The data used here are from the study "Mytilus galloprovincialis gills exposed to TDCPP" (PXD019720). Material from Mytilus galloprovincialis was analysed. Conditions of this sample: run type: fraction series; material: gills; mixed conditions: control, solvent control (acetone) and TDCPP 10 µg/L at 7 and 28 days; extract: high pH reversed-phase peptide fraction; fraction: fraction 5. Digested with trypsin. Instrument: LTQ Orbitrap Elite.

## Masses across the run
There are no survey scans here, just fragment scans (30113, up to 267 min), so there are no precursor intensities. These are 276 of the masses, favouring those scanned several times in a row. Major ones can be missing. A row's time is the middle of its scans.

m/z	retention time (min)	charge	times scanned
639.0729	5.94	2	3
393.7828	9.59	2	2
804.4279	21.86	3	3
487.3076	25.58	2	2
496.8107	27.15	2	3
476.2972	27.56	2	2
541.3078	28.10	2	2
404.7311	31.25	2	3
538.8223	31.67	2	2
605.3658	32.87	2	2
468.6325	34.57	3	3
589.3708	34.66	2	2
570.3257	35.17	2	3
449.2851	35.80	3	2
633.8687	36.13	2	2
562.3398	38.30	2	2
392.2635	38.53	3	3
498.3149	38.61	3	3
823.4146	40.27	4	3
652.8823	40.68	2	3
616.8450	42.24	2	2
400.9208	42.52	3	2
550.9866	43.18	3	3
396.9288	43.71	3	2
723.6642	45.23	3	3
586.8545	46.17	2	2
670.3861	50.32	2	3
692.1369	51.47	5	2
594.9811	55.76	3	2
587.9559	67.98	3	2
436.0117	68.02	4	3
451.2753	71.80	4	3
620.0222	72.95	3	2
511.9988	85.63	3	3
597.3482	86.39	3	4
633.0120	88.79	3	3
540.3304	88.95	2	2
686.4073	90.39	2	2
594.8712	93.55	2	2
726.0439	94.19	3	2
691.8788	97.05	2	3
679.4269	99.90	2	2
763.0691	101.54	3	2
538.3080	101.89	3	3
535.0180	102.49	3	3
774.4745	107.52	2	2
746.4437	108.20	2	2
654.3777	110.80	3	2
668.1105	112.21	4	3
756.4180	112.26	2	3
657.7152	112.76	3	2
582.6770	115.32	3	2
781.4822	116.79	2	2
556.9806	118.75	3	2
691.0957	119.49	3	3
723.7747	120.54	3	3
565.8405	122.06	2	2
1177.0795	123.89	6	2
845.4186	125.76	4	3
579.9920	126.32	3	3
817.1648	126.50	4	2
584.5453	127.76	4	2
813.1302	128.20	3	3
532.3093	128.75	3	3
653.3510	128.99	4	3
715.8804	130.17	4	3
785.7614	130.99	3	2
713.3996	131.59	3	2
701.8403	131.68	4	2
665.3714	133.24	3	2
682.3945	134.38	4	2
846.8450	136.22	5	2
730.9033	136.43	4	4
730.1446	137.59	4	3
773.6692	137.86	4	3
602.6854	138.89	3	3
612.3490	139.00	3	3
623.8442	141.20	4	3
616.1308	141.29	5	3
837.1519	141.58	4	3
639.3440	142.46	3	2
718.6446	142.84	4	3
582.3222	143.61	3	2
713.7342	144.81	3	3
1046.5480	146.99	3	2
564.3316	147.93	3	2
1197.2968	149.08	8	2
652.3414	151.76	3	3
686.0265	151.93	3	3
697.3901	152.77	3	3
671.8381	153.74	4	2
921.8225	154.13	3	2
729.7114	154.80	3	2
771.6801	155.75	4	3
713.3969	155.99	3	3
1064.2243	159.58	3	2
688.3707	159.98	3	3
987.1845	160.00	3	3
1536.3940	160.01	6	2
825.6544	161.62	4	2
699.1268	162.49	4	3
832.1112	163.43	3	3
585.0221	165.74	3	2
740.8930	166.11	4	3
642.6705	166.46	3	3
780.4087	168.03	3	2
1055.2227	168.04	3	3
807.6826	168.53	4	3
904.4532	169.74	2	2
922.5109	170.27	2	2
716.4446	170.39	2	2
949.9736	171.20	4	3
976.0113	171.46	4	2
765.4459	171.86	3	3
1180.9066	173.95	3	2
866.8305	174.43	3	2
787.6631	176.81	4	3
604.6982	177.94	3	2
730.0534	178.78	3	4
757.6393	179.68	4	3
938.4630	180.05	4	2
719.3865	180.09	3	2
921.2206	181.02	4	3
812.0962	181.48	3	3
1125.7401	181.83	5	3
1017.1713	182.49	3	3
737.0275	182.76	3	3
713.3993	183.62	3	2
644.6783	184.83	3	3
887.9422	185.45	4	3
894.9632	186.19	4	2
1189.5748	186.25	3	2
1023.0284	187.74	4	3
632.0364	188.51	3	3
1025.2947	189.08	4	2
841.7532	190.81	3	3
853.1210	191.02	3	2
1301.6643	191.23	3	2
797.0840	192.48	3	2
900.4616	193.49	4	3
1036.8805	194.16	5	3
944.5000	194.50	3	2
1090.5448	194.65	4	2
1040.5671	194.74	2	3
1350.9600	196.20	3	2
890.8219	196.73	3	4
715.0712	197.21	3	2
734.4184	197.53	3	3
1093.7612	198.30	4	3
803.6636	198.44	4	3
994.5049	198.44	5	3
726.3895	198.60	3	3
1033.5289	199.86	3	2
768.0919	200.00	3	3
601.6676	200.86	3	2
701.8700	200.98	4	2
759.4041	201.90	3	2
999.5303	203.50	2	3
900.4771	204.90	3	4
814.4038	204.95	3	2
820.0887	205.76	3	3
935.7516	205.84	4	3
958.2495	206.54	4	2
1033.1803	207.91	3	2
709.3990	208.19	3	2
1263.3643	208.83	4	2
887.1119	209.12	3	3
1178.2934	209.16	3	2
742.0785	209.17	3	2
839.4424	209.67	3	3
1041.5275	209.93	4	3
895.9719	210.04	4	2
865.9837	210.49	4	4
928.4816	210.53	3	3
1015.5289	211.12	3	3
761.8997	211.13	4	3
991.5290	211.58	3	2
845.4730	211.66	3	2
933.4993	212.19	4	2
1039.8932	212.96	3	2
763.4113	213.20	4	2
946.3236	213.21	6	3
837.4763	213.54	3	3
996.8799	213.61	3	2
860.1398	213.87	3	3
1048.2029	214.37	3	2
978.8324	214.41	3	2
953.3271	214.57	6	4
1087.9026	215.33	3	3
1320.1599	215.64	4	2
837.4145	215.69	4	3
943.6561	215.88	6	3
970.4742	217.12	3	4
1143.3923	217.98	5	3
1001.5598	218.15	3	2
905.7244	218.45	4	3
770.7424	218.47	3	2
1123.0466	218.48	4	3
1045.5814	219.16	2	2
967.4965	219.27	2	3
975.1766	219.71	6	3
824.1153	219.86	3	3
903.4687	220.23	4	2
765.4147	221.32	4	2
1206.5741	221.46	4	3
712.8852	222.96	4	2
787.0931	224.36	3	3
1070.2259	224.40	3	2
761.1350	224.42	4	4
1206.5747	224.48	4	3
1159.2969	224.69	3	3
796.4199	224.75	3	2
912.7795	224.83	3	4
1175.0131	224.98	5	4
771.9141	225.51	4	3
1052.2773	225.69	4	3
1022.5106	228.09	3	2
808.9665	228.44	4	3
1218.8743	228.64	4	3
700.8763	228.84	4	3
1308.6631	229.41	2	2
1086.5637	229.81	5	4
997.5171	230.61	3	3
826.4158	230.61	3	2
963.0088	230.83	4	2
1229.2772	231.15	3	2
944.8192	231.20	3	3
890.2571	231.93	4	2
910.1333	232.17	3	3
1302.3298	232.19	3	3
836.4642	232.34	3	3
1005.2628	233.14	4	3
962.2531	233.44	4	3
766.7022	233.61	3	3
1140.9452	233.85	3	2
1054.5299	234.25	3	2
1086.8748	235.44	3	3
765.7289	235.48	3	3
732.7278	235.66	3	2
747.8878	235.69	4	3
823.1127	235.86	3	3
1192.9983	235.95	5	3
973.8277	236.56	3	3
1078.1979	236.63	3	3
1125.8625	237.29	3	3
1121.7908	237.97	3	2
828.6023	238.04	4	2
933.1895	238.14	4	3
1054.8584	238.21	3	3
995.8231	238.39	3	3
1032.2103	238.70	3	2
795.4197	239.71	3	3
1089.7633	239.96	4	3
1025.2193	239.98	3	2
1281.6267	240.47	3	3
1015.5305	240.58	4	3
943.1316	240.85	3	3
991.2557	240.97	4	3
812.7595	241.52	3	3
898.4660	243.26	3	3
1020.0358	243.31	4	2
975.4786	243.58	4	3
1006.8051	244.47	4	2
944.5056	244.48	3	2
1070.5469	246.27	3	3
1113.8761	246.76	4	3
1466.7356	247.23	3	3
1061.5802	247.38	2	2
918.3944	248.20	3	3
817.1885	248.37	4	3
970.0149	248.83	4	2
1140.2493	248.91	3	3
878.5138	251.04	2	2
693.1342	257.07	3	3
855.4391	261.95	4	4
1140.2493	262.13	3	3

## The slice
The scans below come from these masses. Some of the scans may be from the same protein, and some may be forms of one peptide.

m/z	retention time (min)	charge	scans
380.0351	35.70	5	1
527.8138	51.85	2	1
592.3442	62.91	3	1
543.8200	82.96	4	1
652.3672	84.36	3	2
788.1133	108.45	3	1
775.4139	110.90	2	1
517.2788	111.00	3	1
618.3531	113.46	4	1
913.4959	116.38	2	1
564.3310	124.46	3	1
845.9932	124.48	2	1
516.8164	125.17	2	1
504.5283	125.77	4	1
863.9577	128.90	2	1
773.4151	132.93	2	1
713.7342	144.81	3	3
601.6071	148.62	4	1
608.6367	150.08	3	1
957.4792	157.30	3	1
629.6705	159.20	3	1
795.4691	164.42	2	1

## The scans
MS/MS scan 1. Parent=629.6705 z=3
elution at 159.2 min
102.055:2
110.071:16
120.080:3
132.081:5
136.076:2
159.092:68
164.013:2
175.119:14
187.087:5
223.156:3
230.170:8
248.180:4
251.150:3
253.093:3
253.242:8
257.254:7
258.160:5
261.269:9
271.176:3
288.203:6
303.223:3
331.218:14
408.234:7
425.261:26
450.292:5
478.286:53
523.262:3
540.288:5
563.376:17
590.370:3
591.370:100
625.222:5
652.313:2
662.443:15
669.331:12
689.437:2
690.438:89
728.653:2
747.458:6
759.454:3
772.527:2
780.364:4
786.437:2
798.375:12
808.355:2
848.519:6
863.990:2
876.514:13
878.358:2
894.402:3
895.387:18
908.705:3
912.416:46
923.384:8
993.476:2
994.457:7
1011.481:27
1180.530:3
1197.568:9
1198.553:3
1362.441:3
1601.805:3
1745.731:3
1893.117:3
Putative peptide: [TMT6plex]-TFLVWVNEEDHLR, probability 0.99
Source protein: Creatine kinase (MGAL_10B039074, A0A8B6G3F1)
Marked peaks: y1 (175.119) | y2 (288.203) | y3 (425.261) | y4 (540.288) | y5 (669.331) | y6 (798.375) | y7 (912.416) | y8 (1011.481) | y9 (1197.568) | b1 (331.218) | b2 (478.286) | b3 (591.370) | b4 (690.438) | b5 (876.514) | y2-NH3 (271.176) | y3-NH3 (408.234) | y4-NH3 (523.262) | y6-H2O (780.364) | y7-H2O (894.402) | y7-NH3 (895.387) | y8-H2O (993.476) | y8-NH3 (994.457) | y9-NH3 (1180.530) | a1 (303.223) | a2 (450.292) | a3 (563.376) | a4 (662.443) | a5 (848.519) | int HL-CO (223.156) | int HL (251.150) | int DH (253.093) | imm E (102.055) | imm H (110.071) | imm F (120.080) | imm W (159.092) | tag ion (230.170)

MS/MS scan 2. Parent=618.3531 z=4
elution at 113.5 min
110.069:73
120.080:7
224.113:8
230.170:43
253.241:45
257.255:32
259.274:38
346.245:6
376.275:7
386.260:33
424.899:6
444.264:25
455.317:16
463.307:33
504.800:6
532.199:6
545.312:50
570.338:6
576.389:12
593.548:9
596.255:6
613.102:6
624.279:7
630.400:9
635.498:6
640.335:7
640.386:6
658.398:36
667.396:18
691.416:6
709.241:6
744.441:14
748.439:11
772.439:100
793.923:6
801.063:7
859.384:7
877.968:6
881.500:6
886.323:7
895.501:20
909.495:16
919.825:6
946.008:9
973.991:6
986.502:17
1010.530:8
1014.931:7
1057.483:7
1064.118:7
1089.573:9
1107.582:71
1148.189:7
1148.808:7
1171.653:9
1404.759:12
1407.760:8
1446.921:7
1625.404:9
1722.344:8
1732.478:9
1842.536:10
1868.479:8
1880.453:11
Putative peptide: [TMT6plex]-VDTINHPK[TMT6plex]PDFGDISK[TMT6plex], probability 0.99
Source protein: Creatine kinase (MGAL_10B039074, A0A8B6G3F1)
Marked peaks: y1 (376.275) | y2 (463.307) | y3 (576.389) | y4 (691.416) | y5 (748.439) | y6 (895.501) | y7 (1010.530) | y8 (1107.582) | b2 (444.264) | b3 (545.312) | b4 (658.398) | b5 (772.439) | b6 (909.495) | y8-H2O (1089.573) | b4-H2O (640.386) | a4 (630.400) | a5 (744.441) | a6 (881.500) | int PK[TMT6plex] (455.317) | int PDFGD (532.199) | int PK[TMT6plex]PD (667.396) | imm H (110.069) | imm F (120.080) | tag ion (230.170)

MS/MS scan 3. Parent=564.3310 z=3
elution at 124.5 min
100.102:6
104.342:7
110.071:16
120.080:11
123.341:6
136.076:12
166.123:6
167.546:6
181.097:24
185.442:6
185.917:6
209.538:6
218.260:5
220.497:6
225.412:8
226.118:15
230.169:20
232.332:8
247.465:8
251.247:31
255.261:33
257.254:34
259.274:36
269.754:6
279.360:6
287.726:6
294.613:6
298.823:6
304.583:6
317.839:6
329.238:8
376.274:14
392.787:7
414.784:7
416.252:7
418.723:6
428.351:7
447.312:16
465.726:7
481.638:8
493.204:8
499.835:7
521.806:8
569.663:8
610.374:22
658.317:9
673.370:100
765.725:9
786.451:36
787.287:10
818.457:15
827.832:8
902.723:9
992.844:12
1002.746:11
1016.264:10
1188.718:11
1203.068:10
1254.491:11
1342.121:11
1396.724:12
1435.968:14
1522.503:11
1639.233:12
Putative peptide: [TMT6plex]-VTGADLPTPYAK[TMT6plex], probability 0.99
Source protein: Pyruvate dehydrogenase E1 component subunit beta (MGAL_10B004524, A0A8B6FHZ6)
Marked peaks: y1 (376.274) | y2 (447.312) | y3 (610.374) | b1 (329.238) | b5 (673.370) | b6 (786.451) | imm Y (136.076) | tag ion (230.169)

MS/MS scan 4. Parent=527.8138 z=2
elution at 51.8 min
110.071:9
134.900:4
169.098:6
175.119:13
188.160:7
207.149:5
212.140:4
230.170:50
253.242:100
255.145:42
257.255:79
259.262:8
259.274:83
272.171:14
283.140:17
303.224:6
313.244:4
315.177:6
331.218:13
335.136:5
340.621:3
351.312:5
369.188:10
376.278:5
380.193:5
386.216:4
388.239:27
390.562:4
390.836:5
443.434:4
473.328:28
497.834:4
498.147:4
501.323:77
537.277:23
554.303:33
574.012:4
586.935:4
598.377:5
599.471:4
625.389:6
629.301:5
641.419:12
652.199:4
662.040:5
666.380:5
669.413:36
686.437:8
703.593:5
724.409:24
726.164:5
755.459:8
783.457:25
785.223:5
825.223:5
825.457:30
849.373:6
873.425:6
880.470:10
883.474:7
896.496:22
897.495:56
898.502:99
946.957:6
Putative peptide: [TMT6plex]-TGIPANPR, probability 0.99
Source protein: Sperm microtubule inner protein 1 C-terminal domain-containing protein (MGAL_10B024071, A0A8B6G6D6)
Marked peaks: y1 (175.119) | y2 (272.171) | y3 (386.216) | y5 (554.303) | y7 (724.409) | b1 (331.218) | b2 (388.239) | b3 (501.323) | b4 (598.377) | b5 (669.413) | b6 (783.457) | y2-NH3 (255.145) | y3-NH3 (369.188) | y5-NH3 (537.277) | a1 (303.224) | a3 (473.328) | a5 (641.419) | a6 (755.459) | int PAN (283.140) | int PANP (380.193) | tag ion (230.170)

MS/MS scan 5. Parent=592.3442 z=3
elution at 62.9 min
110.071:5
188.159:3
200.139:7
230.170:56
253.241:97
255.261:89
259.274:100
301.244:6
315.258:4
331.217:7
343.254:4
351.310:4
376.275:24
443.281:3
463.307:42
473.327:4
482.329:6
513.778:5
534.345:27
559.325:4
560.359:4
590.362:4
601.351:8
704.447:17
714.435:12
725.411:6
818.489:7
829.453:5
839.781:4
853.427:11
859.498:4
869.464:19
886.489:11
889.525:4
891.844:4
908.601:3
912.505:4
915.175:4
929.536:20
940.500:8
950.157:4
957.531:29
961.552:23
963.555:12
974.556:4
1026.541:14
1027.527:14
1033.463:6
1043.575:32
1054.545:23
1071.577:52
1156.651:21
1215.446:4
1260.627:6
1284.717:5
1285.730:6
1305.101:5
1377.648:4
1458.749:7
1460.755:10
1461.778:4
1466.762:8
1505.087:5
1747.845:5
Putative peptide: [TMT6plex]-LRENSGANIGASK[TMT6plex], probability 0.99
Source protein: Sperm microtubule inner protein 1 C-terminal domain-containing protein (MGAL_10B024071, A0A8B6G6D6)
Marked peaks: y1 (376.275) | y2 (463.307) | y3 (534.345) | y5 (704.447) | y6 (818.489) | y7 (889.525) | b1 (343.254) | b6 (886.489) | b7 (957.531) | b8 (1071.577) | y8-NH3 (929.536) | b2-NH3 (482.329) | b4-NH3 (725.411) | b6-NH3 (869.464) | b7-NH3 (940.500) | b8-NH3 (1054.545) | a1 (315.258) | a8 (1043.575) | tag ion (230.170)

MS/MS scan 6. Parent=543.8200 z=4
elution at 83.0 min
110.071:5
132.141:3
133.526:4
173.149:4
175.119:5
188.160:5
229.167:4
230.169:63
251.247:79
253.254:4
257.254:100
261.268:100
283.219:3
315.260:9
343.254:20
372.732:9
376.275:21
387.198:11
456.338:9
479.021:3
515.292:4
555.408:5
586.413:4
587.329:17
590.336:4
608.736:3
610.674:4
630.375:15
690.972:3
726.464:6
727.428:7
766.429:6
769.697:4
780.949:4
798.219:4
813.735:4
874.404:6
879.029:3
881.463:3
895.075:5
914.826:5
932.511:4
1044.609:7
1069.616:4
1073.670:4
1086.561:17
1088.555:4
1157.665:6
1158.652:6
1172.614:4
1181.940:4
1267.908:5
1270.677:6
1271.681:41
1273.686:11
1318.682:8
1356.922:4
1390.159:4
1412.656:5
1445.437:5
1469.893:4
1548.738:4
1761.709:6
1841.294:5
Putative peptide: [TMT6plex]-ILVGNK[TMT6plex]DDDPDRK[TMT6plex], probability 0.70
Source protein: Ras-related protein Rab-35 (MGAL_10B049408, A0A8B6G941), if the peptide is right
Marked peaks: y1 (376.275) | y4++ (372.732) | y12+++ (610.674) | b1 (343.254) | b2 (456.338) | b3 (555.408) | b5 (726.464) | y3-NH3 (630.375) | y4-NH3 (727.428) | a1 (315.260) | tag ion (230.169)

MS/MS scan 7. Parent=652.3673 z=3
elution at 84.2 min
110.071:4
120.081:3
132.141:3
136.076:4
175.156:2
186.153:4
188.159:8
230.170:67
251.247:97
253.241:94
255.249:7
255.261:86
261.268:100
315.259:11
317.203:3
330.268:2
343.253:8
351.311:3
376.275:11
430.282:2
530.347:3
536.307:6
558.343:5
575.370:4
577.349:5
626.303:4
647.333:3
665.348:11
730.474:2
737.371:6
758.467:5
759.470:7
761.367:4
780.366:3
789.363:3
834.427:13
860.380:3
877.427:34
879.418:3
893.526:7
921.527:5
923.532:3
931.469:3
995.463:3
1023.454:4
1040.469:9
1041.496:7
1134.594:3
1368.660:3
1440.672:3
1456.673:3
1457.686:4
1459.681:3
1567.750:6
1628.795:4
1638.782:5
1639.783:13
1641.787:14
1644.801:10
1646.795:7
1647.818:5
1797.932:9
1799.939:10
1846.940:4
Putative peptide: [TMT6plex]-LSGAK[TMT6plex]YPDEC[Carbamidomethyl]K[TMT6plex], probability 0.90
Source protein: Creatine kinase (MGAL_10B039074, A0A8B6G3F1)
Marked peaks: y1 (376.275) | y2 (536.307) | y3 (665.348) | y5 (877.427) | b1 (343.253) | b2 (430.282) | b4 (558.343) | y3-H2O (647.333) | y6-NH3 (1023.454) | a1 (315.259) | a4 (530.347) | imm Y (136.076) | tag ion (230.170)

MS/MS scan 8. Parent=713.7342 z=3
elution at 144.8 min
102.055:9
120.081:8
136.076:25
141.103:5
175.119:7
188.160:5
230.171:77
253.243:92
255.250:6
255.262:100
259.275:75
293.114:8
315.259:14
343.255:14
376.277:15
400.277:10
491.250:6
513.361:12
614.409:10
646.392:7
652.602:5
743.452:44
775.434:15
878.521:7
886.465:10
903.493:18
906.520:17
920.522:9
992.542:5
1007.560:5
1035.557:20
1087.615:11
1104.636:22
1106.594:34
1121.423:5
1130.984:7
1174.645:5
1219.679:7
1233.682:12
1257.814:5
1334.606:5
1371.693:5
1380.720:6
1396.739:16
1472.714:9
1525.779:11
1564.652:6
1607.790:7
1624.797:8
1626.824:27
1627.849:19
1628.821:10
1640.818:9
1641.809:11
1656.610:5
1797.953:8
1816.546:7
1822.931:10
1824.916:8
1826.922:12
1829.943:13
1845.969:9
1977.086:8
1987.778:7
Putative peptide: [TMT6plex]-LGLTEYEAIQEMRK[TMT6plex], probability 0.99
Source protein: Creatine kinase (MGAL_10B039074, A0A8B6G3F1)
Marked peaks: y1 (376.277) | y5 (920.522) | y7 (1104.636) | y8 (1233.682) | y9 (1396.739) | y10 (1525.779) | y11 (1626.824) | b1 (343.255) | b2 (400.277) | b3 (513.361) | b4 (614.409) | b5 (743.452) | b6 (906.520) | b7 (1035.557) | b8 (1106.594) | b9 (1219.679) | y3-NH3 (646.392) | y4-NH3 (775.434) | y5-NH3 (903.493) | y7-NH3 (1087.615) | a1 (315.259) | a6 (878.521) | a7 (1007.560) | imm E (102.055) | imm Y (136.076) | tag ion (230.171)

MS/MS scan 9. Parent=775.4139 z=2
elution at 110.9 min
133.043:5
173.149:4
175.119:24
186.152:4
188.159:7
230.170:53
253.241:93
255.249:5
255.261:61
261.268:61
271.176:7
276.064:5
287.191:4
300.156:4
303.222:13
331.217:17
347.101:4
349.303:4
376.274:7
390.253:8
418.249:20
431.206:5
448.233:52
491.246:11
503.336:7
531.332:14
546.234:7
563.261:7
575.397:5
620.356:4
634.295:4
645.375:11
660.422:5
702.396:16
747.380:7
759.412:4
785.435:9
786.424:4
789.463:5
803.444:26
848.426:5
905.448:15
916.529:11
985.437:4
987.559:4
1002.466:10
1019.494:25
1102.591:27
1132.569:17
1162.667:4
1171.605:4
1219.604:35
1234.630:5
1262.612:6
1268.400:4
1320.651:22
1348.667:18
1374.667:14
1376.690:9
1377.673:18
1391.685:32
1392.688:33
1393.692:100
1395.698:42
Putative peptide: [TMT6plex]-TSLNGTLADC[Carbamidomethyl]IR, probability 0.99
Source protein: Creatine kinase (MGAL_10B039074, A0A8B6G3F1)
Marked peaks: y1 (175.119) | y3 (448.233) | y4 (563.261) | y5 (634.295) | y6 (747.380) | y7 (848.426) | y8 (905.448) | y9 (1019.494) | y10 (1132.569) | y11 (1219.604) | b1 (331.217) | b2 (418.249) | b3 (531.332) | b4 (645.375) | b5 (702.396) | b6 (803.444) | b7 (916.529) | b8 (987.559) | b9 (1102.591) | b10 (1262.612) | y2-NH3 (271.176) | y3-NH3 (431.206) | y4-NH3 (546.234) | y9-NH3 (1002.466) | b6-H2O (785.435) | b6-NH3 (786.424) | a1 (303.222) | a2 (390.253) | a3 (503.336) | a10 (1234.630) | int LAD (300.156) | int ADC[Carbamidomethyl] (347.101) | imm C(cam) (133.043) | tag ion (230.170)

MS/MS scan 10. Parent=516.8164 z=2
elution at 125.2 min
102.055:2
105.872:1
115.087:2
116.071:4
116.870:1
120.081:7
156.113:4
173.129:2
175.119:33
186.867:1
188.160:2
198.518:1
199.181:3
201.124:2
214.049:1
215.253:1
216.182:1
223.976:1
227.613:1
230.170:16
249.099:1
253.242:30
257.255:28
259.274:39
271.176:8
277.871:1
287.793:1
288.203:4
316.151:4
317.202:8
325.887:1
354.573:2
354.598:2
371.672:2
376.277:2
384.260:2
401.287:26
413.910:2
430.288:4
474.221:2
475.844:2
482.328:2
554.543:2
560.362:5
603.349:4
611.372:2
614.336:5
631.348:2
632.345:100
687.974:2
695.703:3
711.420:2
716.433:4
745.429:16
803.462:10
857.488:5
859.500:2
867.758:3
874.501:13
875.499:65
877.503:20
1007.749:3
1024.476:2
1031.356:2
Putative peptide: [TMT6plex]-SLSDILR, probability 0.85
Source protein: Importin N-terminal domain-containing protein (MGAL_10B008018, A0A8B6EVV6)
Marked peaks: y1 (175.119) | y2 (288.203) | y3 (401.287) | y5 (603.349) | y6 (716.433) | b1 (317.202) | b2 (430.288) | b4 (632.345) | b5 (745.429) | y2-NH3 (271.176) | y3-NH3 (384.260) | b4-H2O (614.336) | int LSD (316.151) | tag ion (230.170)

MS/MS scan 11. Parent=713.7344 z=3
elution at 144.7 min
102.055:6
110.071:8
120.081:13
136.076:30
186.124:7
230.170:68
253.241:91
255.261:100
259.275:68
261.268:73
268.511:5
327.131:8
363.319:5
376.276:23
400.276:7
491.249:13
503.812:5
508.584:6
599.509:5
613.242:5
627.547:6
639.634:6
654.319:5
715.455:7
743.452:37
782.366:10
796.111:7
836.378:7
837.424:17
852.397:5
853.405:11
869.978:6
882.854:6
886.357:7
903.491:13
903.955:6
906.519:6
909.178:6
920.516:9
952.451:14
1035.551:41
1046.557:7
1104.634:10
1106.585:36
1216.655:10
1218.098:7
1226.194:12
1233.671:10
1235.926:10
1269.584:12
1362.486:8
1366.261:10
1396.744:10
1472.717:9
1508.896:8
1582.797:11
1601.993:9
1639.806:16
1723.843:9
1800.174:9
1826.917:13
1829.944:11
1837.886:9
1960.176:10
The same precursor as scan 8 and at about the same time. The peaks in common include that scan's b6, b7, b8, y1, y5, y7, y8 and y9.
Putative peptide: [TMT6plex]-LGLTEYEAIQEMRK[TMT6plex], probability 0.99
Source protein: Creatine kinase (MGAL_10B039074, A0A8B6G3F1)
Marked peaks: y1 (376.276) | y5 (920.516) | y7 (1104.634) | y8 (1233.671) | y9 (1396.744) | b2 (400.276) | b5 (743.452) | b6 (906.519) | b7 (1035.551) | b8 (1106.585) | y5-NH3 (903.491) | y8-NH3 (1216.655) | a5 (715.455) | imm E (102.055) | imm Y (136.076) | tag ion (230.170)

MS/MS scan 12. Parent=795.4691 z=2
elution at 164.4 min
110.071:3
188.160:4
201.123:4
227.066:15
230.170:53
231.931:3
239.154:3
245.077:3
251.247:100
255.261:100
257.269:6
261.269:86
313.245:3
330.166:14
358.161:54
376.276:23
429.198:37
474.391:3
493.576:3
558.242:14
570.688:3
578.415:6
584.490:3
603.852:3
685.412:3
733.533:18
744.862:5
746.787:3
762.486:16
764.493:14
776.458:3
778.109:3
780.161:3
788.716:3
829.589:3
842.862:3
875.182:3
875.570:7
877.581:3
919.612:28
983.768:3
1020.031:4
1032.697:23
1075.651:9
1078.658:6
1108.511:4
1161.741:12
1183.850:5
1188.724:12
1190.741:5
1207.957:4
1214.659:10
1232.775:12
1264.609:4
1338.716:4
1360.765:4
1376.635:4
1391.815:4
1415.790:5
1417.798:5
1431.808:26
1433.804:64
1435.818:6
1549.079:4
Putative peptide: [Acetyl]-SDLAELWK[TMT6plex]K[TMT6plex], probability 0.99
Source protein: Creatine kinase (MGAL_10B039074, A0A8B6G3F1)
Marked peaks: y1 (376.276) | y2 (733.533) | y3 (919.612) | y4 (1032.697) | y5 (1161.741) | y6 (1232.775) | b2 (245.077) | b3 (358.161) | b4 (429.198) | b5 (558.242) | b8 (1214.659) | b2-H2O (227.066) | a3 (330.166) | tag ion (230.170)

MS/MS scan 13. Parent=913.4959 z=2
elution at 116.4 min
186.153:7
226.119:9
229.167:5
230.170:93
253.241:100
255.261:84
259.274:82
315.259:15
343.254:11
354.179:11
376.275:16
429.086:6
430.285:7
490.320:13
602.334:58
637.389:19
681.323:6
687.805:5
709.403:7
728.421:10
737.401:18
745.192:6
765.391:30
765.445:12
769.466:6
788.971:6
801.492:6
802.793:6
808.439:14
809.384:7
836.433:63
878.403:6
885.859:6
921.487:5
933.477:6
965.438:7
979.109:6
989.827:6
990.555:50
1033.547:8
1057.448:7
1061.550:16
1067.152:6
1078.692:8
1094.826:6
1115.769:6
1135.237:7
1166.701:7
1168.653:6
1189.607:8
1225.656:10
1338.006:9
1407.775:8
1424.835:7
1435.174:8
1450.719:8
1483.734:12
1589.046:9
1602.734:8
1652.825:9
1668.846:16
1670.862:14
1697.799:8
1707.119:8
Putative peptide: [TMT6plex]-ISGDYAPQQFNK[TMT6plex], probability 0.99
Source protein: Sperm microtubule inner protein 1 C-terminal domain-containing protein (MGAL_10B024071, A0A8B6G6D6)
Marked peaks: y1 (376.275) | y2 (490.320) | y3 (637.389) | y4 (765.445) | y6 (990.555) | y11 (1483.734) | b1 (343.254) | b2 (430.285) | b4 (602.334) | b5 (765.391) | b6 (836.433) | b8 (1061.550) | b9 (1189.607) | b11 (1450.719) | a1 (315.259) | a5 (737.401) | a6 (808.439) | a8 (1033.547) | int PQQ (354.179) | tag ion (230.170)

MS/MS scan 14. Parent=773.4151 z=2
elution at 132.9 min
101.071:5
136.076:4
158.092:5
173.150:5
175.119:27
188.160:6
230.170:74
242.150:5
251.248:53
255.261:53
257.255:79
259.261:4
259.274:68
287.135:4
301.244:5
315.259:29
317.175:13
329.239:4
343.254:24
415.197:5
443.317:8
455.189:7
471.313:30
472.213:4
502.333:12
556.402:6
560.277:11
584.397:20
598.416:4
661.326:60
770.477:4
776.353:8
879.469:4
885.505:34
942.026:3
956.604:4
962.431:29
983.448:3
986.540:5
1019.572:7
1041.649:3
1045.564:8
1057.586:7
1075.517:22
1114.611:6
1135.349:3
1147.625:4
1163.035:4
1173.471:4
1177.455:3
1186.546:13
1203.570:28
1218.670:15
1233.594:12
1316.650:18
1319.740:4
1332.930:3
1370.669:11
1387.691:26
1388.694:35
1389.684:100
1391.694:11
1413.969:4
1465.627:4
Putative peptide: [TMT6plex]-LQIWDTAGQER, probability 0.65; or [TMT6plex]-LQLWDTAGQER, probability 0.35
Mass alone cannot separate the I and L versions.
Source protein: Ras-related protein Rab-35 (MGAL_10B049408, A0A8B6G941)
Marked peaks under the best match: y1 (175.119) | y5 (560.277) | y6 (661.326) | y7 (776.353) | y8 (962.431) | y9 (1075.517) | y10 (1203.570) | b1 (343.254) | b2 (471.313) | b3 (584.397) | b4 (770.477) | b5 (885.505) | b7 (1057.586) | b8 (1114.611) | y1-NH3 (158.092) | y2-NH3 (287.135) | y3-NH3 (415.197) | y4-NH3 (472.213) | y10-NH3 (1186.546) | a1 (315.259) | a2 (443.317) | a3 (556.402) | imm Q (101.071) | tag ion (230.170)

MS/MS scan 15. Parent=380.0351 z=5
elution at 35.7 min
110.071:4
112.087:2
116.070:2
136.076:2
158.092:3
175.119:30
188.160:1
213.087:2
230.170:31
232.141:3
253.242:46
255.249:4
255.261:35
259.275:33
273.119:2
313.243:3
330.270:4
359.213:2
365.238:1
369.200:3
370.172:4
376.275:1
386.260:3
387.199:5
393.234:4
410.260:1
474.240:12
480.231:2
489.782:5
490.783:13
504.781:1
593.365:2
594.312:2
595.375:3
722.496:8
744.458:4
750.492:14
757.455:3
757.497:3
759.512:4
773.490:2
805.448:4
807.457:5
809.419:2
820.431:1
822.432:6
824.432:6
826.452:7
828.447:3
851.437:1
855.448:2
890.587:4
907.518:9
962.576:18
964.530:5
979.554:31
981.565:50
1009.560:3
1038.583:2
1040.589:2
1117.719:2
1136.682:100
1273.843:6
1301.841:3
Putative peptide: [TMT6plex]-EDIK[TMT6plex]K[TMT6plex]PQHGR picked at isotope +1, probability 0.90
Source protein: Sperm microtubule inner protein 1 C-terminal domain-containing protein (MGAL_10B024071, A0A8B6G6D6)
Marked peaks: y1 (175.119) | y2 (232.141) | y3 (369.200) | y5 (594.312) | b1 (359.213) | b2 (474.240) | b5 (1301.841) | y1-NH3 (158.092) | y4-NH3 (480.231) | a5 (1273.843) | imm H (110.071) | imm R-NH3 (112.087) | tag ion (230.170)

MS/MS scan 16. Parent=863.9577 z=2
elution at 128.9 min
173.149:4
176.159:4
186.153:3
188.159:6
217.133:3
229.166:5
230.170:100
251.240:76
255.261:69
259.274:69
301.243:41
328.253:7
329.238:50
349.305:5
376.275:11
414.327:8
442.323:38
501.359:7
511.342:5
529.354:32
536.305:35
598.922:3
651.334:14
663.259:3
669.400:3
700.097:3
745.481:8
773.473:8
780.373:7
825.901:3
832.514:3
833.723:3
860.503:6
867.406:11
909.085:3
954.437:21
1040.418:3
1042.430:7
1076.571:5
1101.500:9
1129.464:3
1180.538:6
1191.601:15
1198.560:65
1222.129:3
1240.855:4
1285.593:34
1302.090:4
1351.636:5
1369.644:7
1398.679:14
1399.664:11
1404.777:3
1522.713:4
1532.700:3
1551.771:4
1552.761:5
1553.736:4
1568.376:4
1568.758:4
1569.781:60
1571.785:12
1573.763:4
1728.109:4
Putative peptide: [TMT6plex]-VLSPFSSEDC[Carbamidomethyl]K[TMT6plex], probability 0.99
Source protein: Pyruvate dehydrogenase E1 component subunit beta (MGAL_10B004524, A0A8B6FHZ6)
Marked peaks: y1 (376.275) | y2 (536.305) | y3 (651.334) | y4 (780.373) | y5 (867.406) | y6 (954.437) | y7 (1101.500) | y8 (1198.560) | y9 (1285.593) | y10 (1398.679) | b1 (329.238) | b2 (442.323) | b3 (529.354) | b5 (773.473) | b6 (860.503) | b8 (1076.571) | b9 (1191.601) | b10 (1351.636) | y8-H2O (1180.538) | b3-H2O (511.342) | a1 (301.243) | a2 (414.327) | a3 (501.359) | a5 (745.481) | a6 (832.514) | int PFSSED (663.259) | tag ion (230.170)

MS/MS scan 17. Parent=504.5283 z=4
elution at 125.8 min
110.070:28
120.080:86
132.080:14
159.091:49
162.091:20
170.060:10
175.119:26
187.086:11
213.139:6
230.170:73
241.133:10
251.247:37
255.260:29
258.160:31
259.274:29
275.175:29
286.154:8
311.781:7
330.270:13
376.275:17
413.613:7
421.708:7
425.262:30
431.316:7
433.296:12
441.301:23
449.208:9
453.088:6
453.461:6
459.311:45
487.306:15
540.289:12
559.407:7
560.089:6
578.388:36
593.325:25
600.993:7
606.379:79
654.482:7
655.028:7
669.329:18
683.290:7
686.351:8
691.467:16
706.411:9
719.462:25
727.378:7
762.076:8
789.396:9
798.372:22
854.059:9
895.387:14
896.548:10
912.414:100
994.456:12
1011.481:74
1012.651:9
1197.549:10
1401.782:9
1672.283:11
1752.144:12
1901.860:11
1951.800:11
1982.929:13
Compared with scan 1, this peptide measures about 128.09 Da heavier. The peaks in common include scan 1's y1, y3, y4, y5, y6, y7 and y8. Moved by the same mass: scan 1's b1 to 459.311 (b2 here), b2 to 606.379 (b3 here), b3 to 719.462 (b4 here).
Putative peptide: K[TMT6plex]TFLVWVNEEDHLR, probability 0.98
Source protein: Creatine kinase (MGAL_10B039074, A0A8B6G3F1)
Marked peaks: y1 (175.119) | y3 (425.262) | y4 (540.289) | y5 (669.329) | y6 (798.372) | y7 (912.414) | y8 (1011.481) | b2 (459.311) | b3 (606.379) | b4 (719.462) | y7-NH3 (895.387) | y8-NH3 (994.456) | b2-H2O (441.301) | a1 (330.270) | a2 (431.316) | a3 (578.388) | a4 (691.467) | int VW-CO (258.160) | int VW (286.154) | imm H (110.070) | imm F (120.080) | imm W (159.091) | tag ion (230.170)

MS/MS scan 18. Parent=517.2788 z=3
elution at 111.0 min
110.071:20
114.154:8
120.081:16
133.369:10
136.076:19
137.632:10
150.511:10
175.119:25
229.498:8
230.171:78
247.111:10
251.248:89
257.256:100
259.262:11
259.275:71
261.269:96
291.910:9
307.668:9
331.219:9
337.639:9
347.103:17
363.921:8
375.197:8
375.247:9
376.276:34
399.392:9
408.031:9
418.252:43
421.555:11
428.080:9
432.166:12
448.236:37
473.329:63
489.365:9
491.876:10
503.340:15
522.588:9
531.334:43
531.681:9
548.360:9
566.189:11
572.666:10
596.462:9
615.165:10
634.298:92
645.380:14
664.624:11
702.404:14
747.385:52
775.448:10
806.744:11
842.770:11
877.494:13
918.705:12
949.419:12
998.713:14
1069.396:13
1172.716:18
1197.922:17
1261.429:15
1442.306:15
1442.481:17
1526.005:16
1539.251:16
Same neutral mass as scan 9, in a different charge state and at about the same time. The peaks in common include scan 9's b2, b3, b4, b5, y1, y3, y5 and y6.
Putative peptide: [TMT6plex]-TSLNGTLADC[Carbamidomethyl]IR, probability 0.99
Source protein: Creatine kinase (MGAL_10B039074, A0A8B6G3F1)
Marked peaks: y1 (175.119) | y3 (448.236) | y5 (634.298) | y6 (747.385) | b1 (331.219) | b2 (418.252) | b3 (531.334) | b4 (645.380) | b5 (702.404) | a3 (503.340) | int ADC[Carbamidomethyl] (347.103) | tag ion (230.171)

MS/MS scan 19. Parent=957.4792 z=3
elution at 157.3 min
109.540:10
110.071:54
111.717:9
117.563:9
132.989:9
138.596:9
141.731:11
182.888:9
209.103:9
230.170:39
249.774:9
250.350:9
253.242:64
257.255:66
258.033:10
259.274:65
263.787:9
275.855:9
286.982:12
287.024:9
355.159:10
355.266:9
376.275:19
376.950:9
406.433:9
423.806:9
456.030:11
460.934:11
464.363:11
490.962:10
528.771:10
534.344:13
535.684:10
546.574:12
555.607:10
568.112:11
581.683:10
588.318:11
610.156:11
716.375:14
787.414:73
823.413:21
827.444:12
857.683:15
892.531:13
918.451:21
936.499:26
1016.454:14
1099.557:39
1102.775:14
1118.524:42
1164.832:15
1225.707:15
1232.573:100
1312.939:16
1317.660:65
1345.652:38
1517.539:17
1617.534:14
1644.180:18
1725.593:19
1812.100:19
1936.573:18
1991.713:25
Putative peptide: [TMT6plex]-TAEGQAMAENIHAFAYLEC[Carbamidomethyl]SAK[TMT6plex], probability 0.99
Source protein: Ras homolog gene family, member A (MGAL_10B047072, A0A8B6G0T3)
Marked peaks: y1 (376.275) | y3 (534.344) | y5 (823.413) | y6 (936.499) | y7 (1099.557) | y9 (1317.660) | b4 (588.318) | b5 (716.375) | b6 (787.414) | b7 (918.451) | b9 (1118.524) | b10 (1232.573) | b11 (1345.652) | int HA (209.103) | imm H (110.071) | tag ion (230.170)

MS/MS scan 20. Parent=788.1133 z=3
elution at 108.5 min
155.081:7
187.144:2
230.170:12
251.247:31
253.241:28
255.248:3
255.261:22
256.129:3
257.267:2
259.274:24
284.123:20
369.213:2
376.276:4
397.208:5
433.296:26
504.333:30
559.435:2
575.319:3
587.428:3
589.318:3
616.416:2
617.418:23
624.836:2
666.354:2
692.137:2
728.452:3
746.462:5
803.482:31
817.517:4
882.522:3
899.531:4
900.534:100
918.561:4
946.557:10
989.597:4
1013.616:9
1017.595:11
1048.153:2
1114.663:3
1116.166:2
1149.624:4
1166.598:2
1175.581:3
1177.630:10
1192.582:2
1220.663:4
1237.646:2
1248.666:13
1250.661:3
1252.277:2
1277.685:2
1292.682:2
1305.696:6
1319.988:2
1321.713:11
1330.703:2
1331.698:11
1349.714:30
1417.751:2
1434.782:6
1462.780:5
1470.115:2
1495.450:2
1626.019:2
Putative peptide: [TMT6plex]-K[TMT6plex]TEEAC[Carbamidomethyl]ATLPGELAGK[TMT6plex], probability 0.99
Source protein: Creatine kinase (MGAL_10B039074, A0A8B6G3F1)
Marked peaks: y1 (376.276) | y2 (433.296) | y3 (504.333) | y4 (617.418) | y5 (746.462) | y6 (803.482) | y7 (900.534) | y8 (1013.616) | y9 (1114.663) | b1 (587.428) | b3 (817.517) | b4 (946.557) | b5 (1017.595) | b6 (1177.630) | b6++ (589.318) | b7 (1248.666) | b7++ (624.836) | b8 (1349.714) | y5-H2O (728.452) | y7-H2O (882.522) | b8-H2O (1331.698) | b8-H2O++ (666.354) | a1 (559.435) | a4 (918.561) | a5 (989.597) | a7 (1220.663) | a8 (1321.713) | int PG (155.081) | int PGE (284.123) | int TLPG (369.213) | int LPGE (397.208) | tag ion (230.170)

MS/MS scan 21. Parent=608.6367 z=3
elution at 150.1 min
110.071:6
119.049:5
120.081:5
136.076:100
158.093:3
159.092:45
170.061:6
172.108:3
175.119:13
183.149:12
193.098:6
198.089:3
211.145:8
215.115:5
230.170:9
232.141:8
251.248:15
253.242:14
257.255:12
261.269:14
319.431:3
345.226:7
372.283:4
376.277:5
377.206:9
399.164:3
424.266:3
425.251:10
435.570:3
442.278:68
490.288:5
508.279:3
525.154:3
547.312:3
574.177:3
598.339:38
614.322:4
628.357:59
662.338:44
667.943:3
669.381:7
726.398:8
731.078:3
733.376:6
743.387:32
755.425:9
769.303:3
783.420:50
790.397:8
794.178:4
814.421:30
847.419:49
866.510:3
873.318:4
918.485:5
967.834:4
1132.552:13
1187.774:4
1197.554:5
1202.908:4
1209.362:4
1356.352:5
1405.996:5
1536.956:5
Putative peptide: [TMT6plex]-M[Oxidation]LGDAGGYADWPIGR, probability 0.99
Source protein: Creatine kinase (MGAL_10B039074, A0A8B6G3F1)
Marked peaks: y1 (175.119) | y2 (232.141) | y3 (345.226) | y4 (442.278) | y5 (628.357) | y6 (743.387) | y7 (814.421) | b1 (377.206) | b2 (490.288) | b3 (547.312) | b4 (662.338) | b5 (733.376) | b6 (790.397) | b7 (847.419) | y1-NH3 (158.093) | y2-NH3 (215.115) | y4-H2O (424.266) | y4-NH3 (425.251) | b4-CH4SO (598.339) | b5-CH4SO (669.381) | b6-CH4SO (726.398) | b7-CH4SO (783.420) | b10-CH4SO (1132.552) | int PI-CO (183.149) | int PI (211.145) | int DWP (399.164) | imm Y (136.076) | imm W (159.092) | tag ion (230.170)

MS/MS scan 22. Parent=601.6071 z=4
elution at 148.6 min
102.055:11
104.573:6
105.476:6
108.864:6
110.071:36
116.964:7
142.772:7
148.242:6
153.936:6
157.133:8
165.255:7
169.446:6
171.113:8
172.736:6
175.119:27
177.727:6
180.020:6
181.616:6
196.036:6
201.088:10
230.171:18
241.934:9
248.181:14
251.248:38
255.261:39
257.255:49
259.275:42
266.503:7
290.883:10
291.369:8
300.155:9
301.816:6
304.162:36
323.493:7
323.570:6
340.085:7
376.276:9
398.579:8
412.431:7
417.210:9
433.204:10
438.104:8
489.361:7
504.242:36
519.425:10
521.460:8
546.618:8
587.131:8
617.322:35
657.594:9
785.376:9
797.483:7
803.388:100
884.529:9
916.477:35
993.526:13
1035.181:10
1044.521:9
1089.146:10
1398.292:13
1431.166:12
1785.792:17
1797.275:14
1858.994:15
Putative peptide: [TMT6plex]-K[TMT6plex]K[TMT6plex]DVESLLGEIAEER, probability 0.99
Source protein: U5 small nuclear ribonucleoprotein 200 kDa helicase (MGAL_10B073814, A0A8B6CVL6)
Marked peaks: y1 (175.119) | y2 (304.162) | y3 (433.204) | y4 (504.242) | y5 (617.322) | y7 (803.388) | y8 (916.477) | y7-H2O (785.376) | int LGE (300.155) | imm E (102.055) | tag ion (230.171)

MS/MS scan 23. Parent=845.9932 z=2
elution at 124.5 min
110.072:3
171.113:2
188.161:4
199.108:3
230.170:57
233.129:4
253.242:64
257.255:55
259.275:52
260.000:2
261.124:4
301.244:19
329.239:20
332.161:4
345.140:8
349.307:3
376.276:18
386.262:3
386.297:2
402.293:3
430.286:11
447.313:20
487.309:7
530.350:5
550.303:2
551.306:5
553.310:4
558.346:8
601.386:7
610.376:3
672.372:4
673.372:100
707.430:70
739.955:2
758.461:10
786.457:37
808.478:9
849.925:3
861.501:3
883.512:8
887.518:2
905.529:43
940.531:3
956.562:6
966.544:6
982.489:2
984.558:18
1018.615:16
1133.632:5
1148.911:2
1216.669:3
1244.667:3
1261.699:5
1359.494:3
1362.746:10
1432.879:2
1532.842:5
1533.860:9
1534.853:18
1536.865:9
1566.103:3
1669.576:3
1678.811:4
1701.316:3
The same neutral mass as scan 3, in a different charge state and at about the same time. Recurring here: that scan's b1, b5, b6, y1, y2 and y3.
Putative peptide: [TMT6plex]-VTGADLPTPYAK[TMT6plex], probability 0.99
Source protein: Pyruvate dehydrogenase E1 component subunit beta (MGAL_10B004524, A0A8B6FHZ6)
Marked peaks: y1 (376.276) | y2 (447.313) | y3 (610.376) | y4 (707.430) | y5 (808.478) | y6 (905.529) | y7 (1018.615) | y8 (1133.632) | y10 (1261.699) | y11 (1362.746) | b1 (329.239) | b2 (430.286) | b3 (487.309) | b4 (558.346) | b5 (673.372) | b6 (786.457) | b7 (883.512) | b8 (984.558) | b10 (1244.667) | y6-H2O (887.518) | b8-H2O (966.544) | a1 (301.244) | a2 (402.293) | a4 (530.350) | a6 (758.461) | a8 (956.562) | int PT-CO (171.113) | int PT (199.108) | int PY-CO (233.129) | int PY (261.124) | int PYA (332.161) | int TGAD (345.140) | tag ion (230.170)

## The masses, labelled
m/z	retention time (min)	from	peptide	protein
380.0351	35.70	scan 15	[TMT6plex]-EDIK[TMT6plex]K[TMT6plex]PQHGR picked at isotope +1	Sperm microtubule inner protein 1 C-terminal domain-containing protein (A0A8B6G6D6)
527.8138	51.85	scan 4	[TMT6plex]-TGIPANPR	Sperm microtubule inner protein 1 C-terminal domain-containing protein (A0A8B6G6D6)
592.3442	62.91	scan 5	[TMT6plex]-LRENSGANIGASK[TMT6plex]	Sperm microtubule inner protein 1 C-terminal domain-containing protein (A0A8B6G6D6)
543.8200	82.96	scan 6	[TMT6plex]-ILVGNK[TMT6plex]DDDPDRK[TMT6plex] (uncertain)	Ras-related protein Rab-35 (A0A8B6G941), if the peptide is right
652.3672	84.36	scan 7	[TMT6plex]-LSGAK[TMT6plex]YPDEC[Carbamidomethyl]K[TMT6plex]	Creatine kinase (A0A8B6G3F1)
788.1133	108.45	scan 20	[TMT6plex]-K[TMT6plex]TEEAC[Carbamidomethyl]ATLPGELAGK[TMT6plex]	Creatine kinase (A0A8B6G3F1)
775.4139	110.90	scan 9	[TMT6plex]-TSLNGTLADC[Carbamidomethyl]IR	Creatine kinase (A0A8B6G3F1)
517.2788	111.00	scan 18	[TMT6plex]-TSLNGTLADC[Carbamidomethyl]IR	Creatine kinase (A0A8B6G3F1)
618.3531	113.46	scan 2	[TMT6plex]-VDTINHPK[TMT6plex]PDFGDISK[TMT6plex]	Creatine kinase (A0A8B6G3F1)
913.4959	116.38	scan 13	[TMT6plex]-ISGDYAPQQFNK[TMT6plex]	Sperm microtubule inner protein 1 C-terminal domain-containing protein (A0A8B6G6D6)
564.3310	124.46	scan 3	[TMT6plex]-VTGADLPTPYAK[TMT6plex]	Pyruvate dehydrogenase E1 component subunit beta (A0A8B6FHZ6)
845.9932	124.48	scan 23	[TMT6plex]-VTGADLPTPYAK[TMT6plex]	Pyruvate dehydrogenase E1 component subunit beta (A0A8B6FHZ6)
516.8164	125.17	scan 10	[TMT6plex]-SLSDILR	Importin N-terminal domain-containing protein (A0A8B6EVV6)
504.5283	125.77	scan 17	K[TMT6plex]TFLVWVNEEDHLR	Creatine kinase (A0A8B6G3F1)
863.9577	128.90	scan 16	[TMT6plex]-VLSPFSSEDC[Carbamidomethyl]K[TMT6plex]	Pyruvate dehydrogenase E1 component subunit beta (A0A8B6FHZ6)
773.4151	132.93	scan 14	[TMT6plex]-LQIWDTAGQER (I or L uncertain)	Ras-related protein Rab-35 (A0A8B6G941)
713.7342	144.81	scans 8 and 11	[TMT6plex]-LGLTEYEAIQEMRK[TMT6plex]	Creatine kinase (A0A8B6G3F1)
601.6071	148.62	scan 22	[TMT6plex]-K[TMT6plex]K[TMT6plex]DVESLLGEIAEER	U5 small nuclear ribonucleoprotein 200 kDa helicase (A0A8B6CVL6)
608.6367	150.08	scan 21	[TMT6plex]-M[Oxidation]LGDAGGYADWPIGR	Creatine kinase (A0A8B6G3F1)
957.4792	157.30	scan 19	[TMT6plex]-TAEGQAMAENIHAFAYLEC[Carbamidomethyl]SAK[TMT6plex]	Ras homolog gene family, member A (A0A8B6G0T3)
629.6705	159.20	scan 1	[TMT6plex]-TFLVWVNEEDHLR	Creatine kinase (A0A8B6G3F1)
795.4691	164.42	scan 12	[Acetyl]-SDLAELWK[TMT6plex]K[TMT6plex]	Creatine kinase (A0A8B6G3F1)

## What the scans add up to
- Scans 1, 2, 7, 8, 9, 11, 12, 17, 18, 20 and 21: 9 peptides of Creatine kinase (MGAL_10B039074, A0A8B6G3F1). These scans cover residues 2-21, 41-52, 89-104, 148-163, 191-205, 213-226 and 327-340 of its 341 residues.
- Scans 3, 16 and 23: 2 peptides of Pyruvate dehydrogenase E1 component subunit beta (MGAL_10B004524, A0A8B6FHZ6). These scans cover residues 176-186 and 327-338 of its 362 residues.
- Scans 4, 5, 13 and 15: 4 peptides of Sperm microtubule inner protein 1 C-terminal domain-containing protein (MGAL_10B024071, A0A8B6G6D6). These scans cover residues 33-45, 68-79, 162-171 and 183-190 of its 193 residues.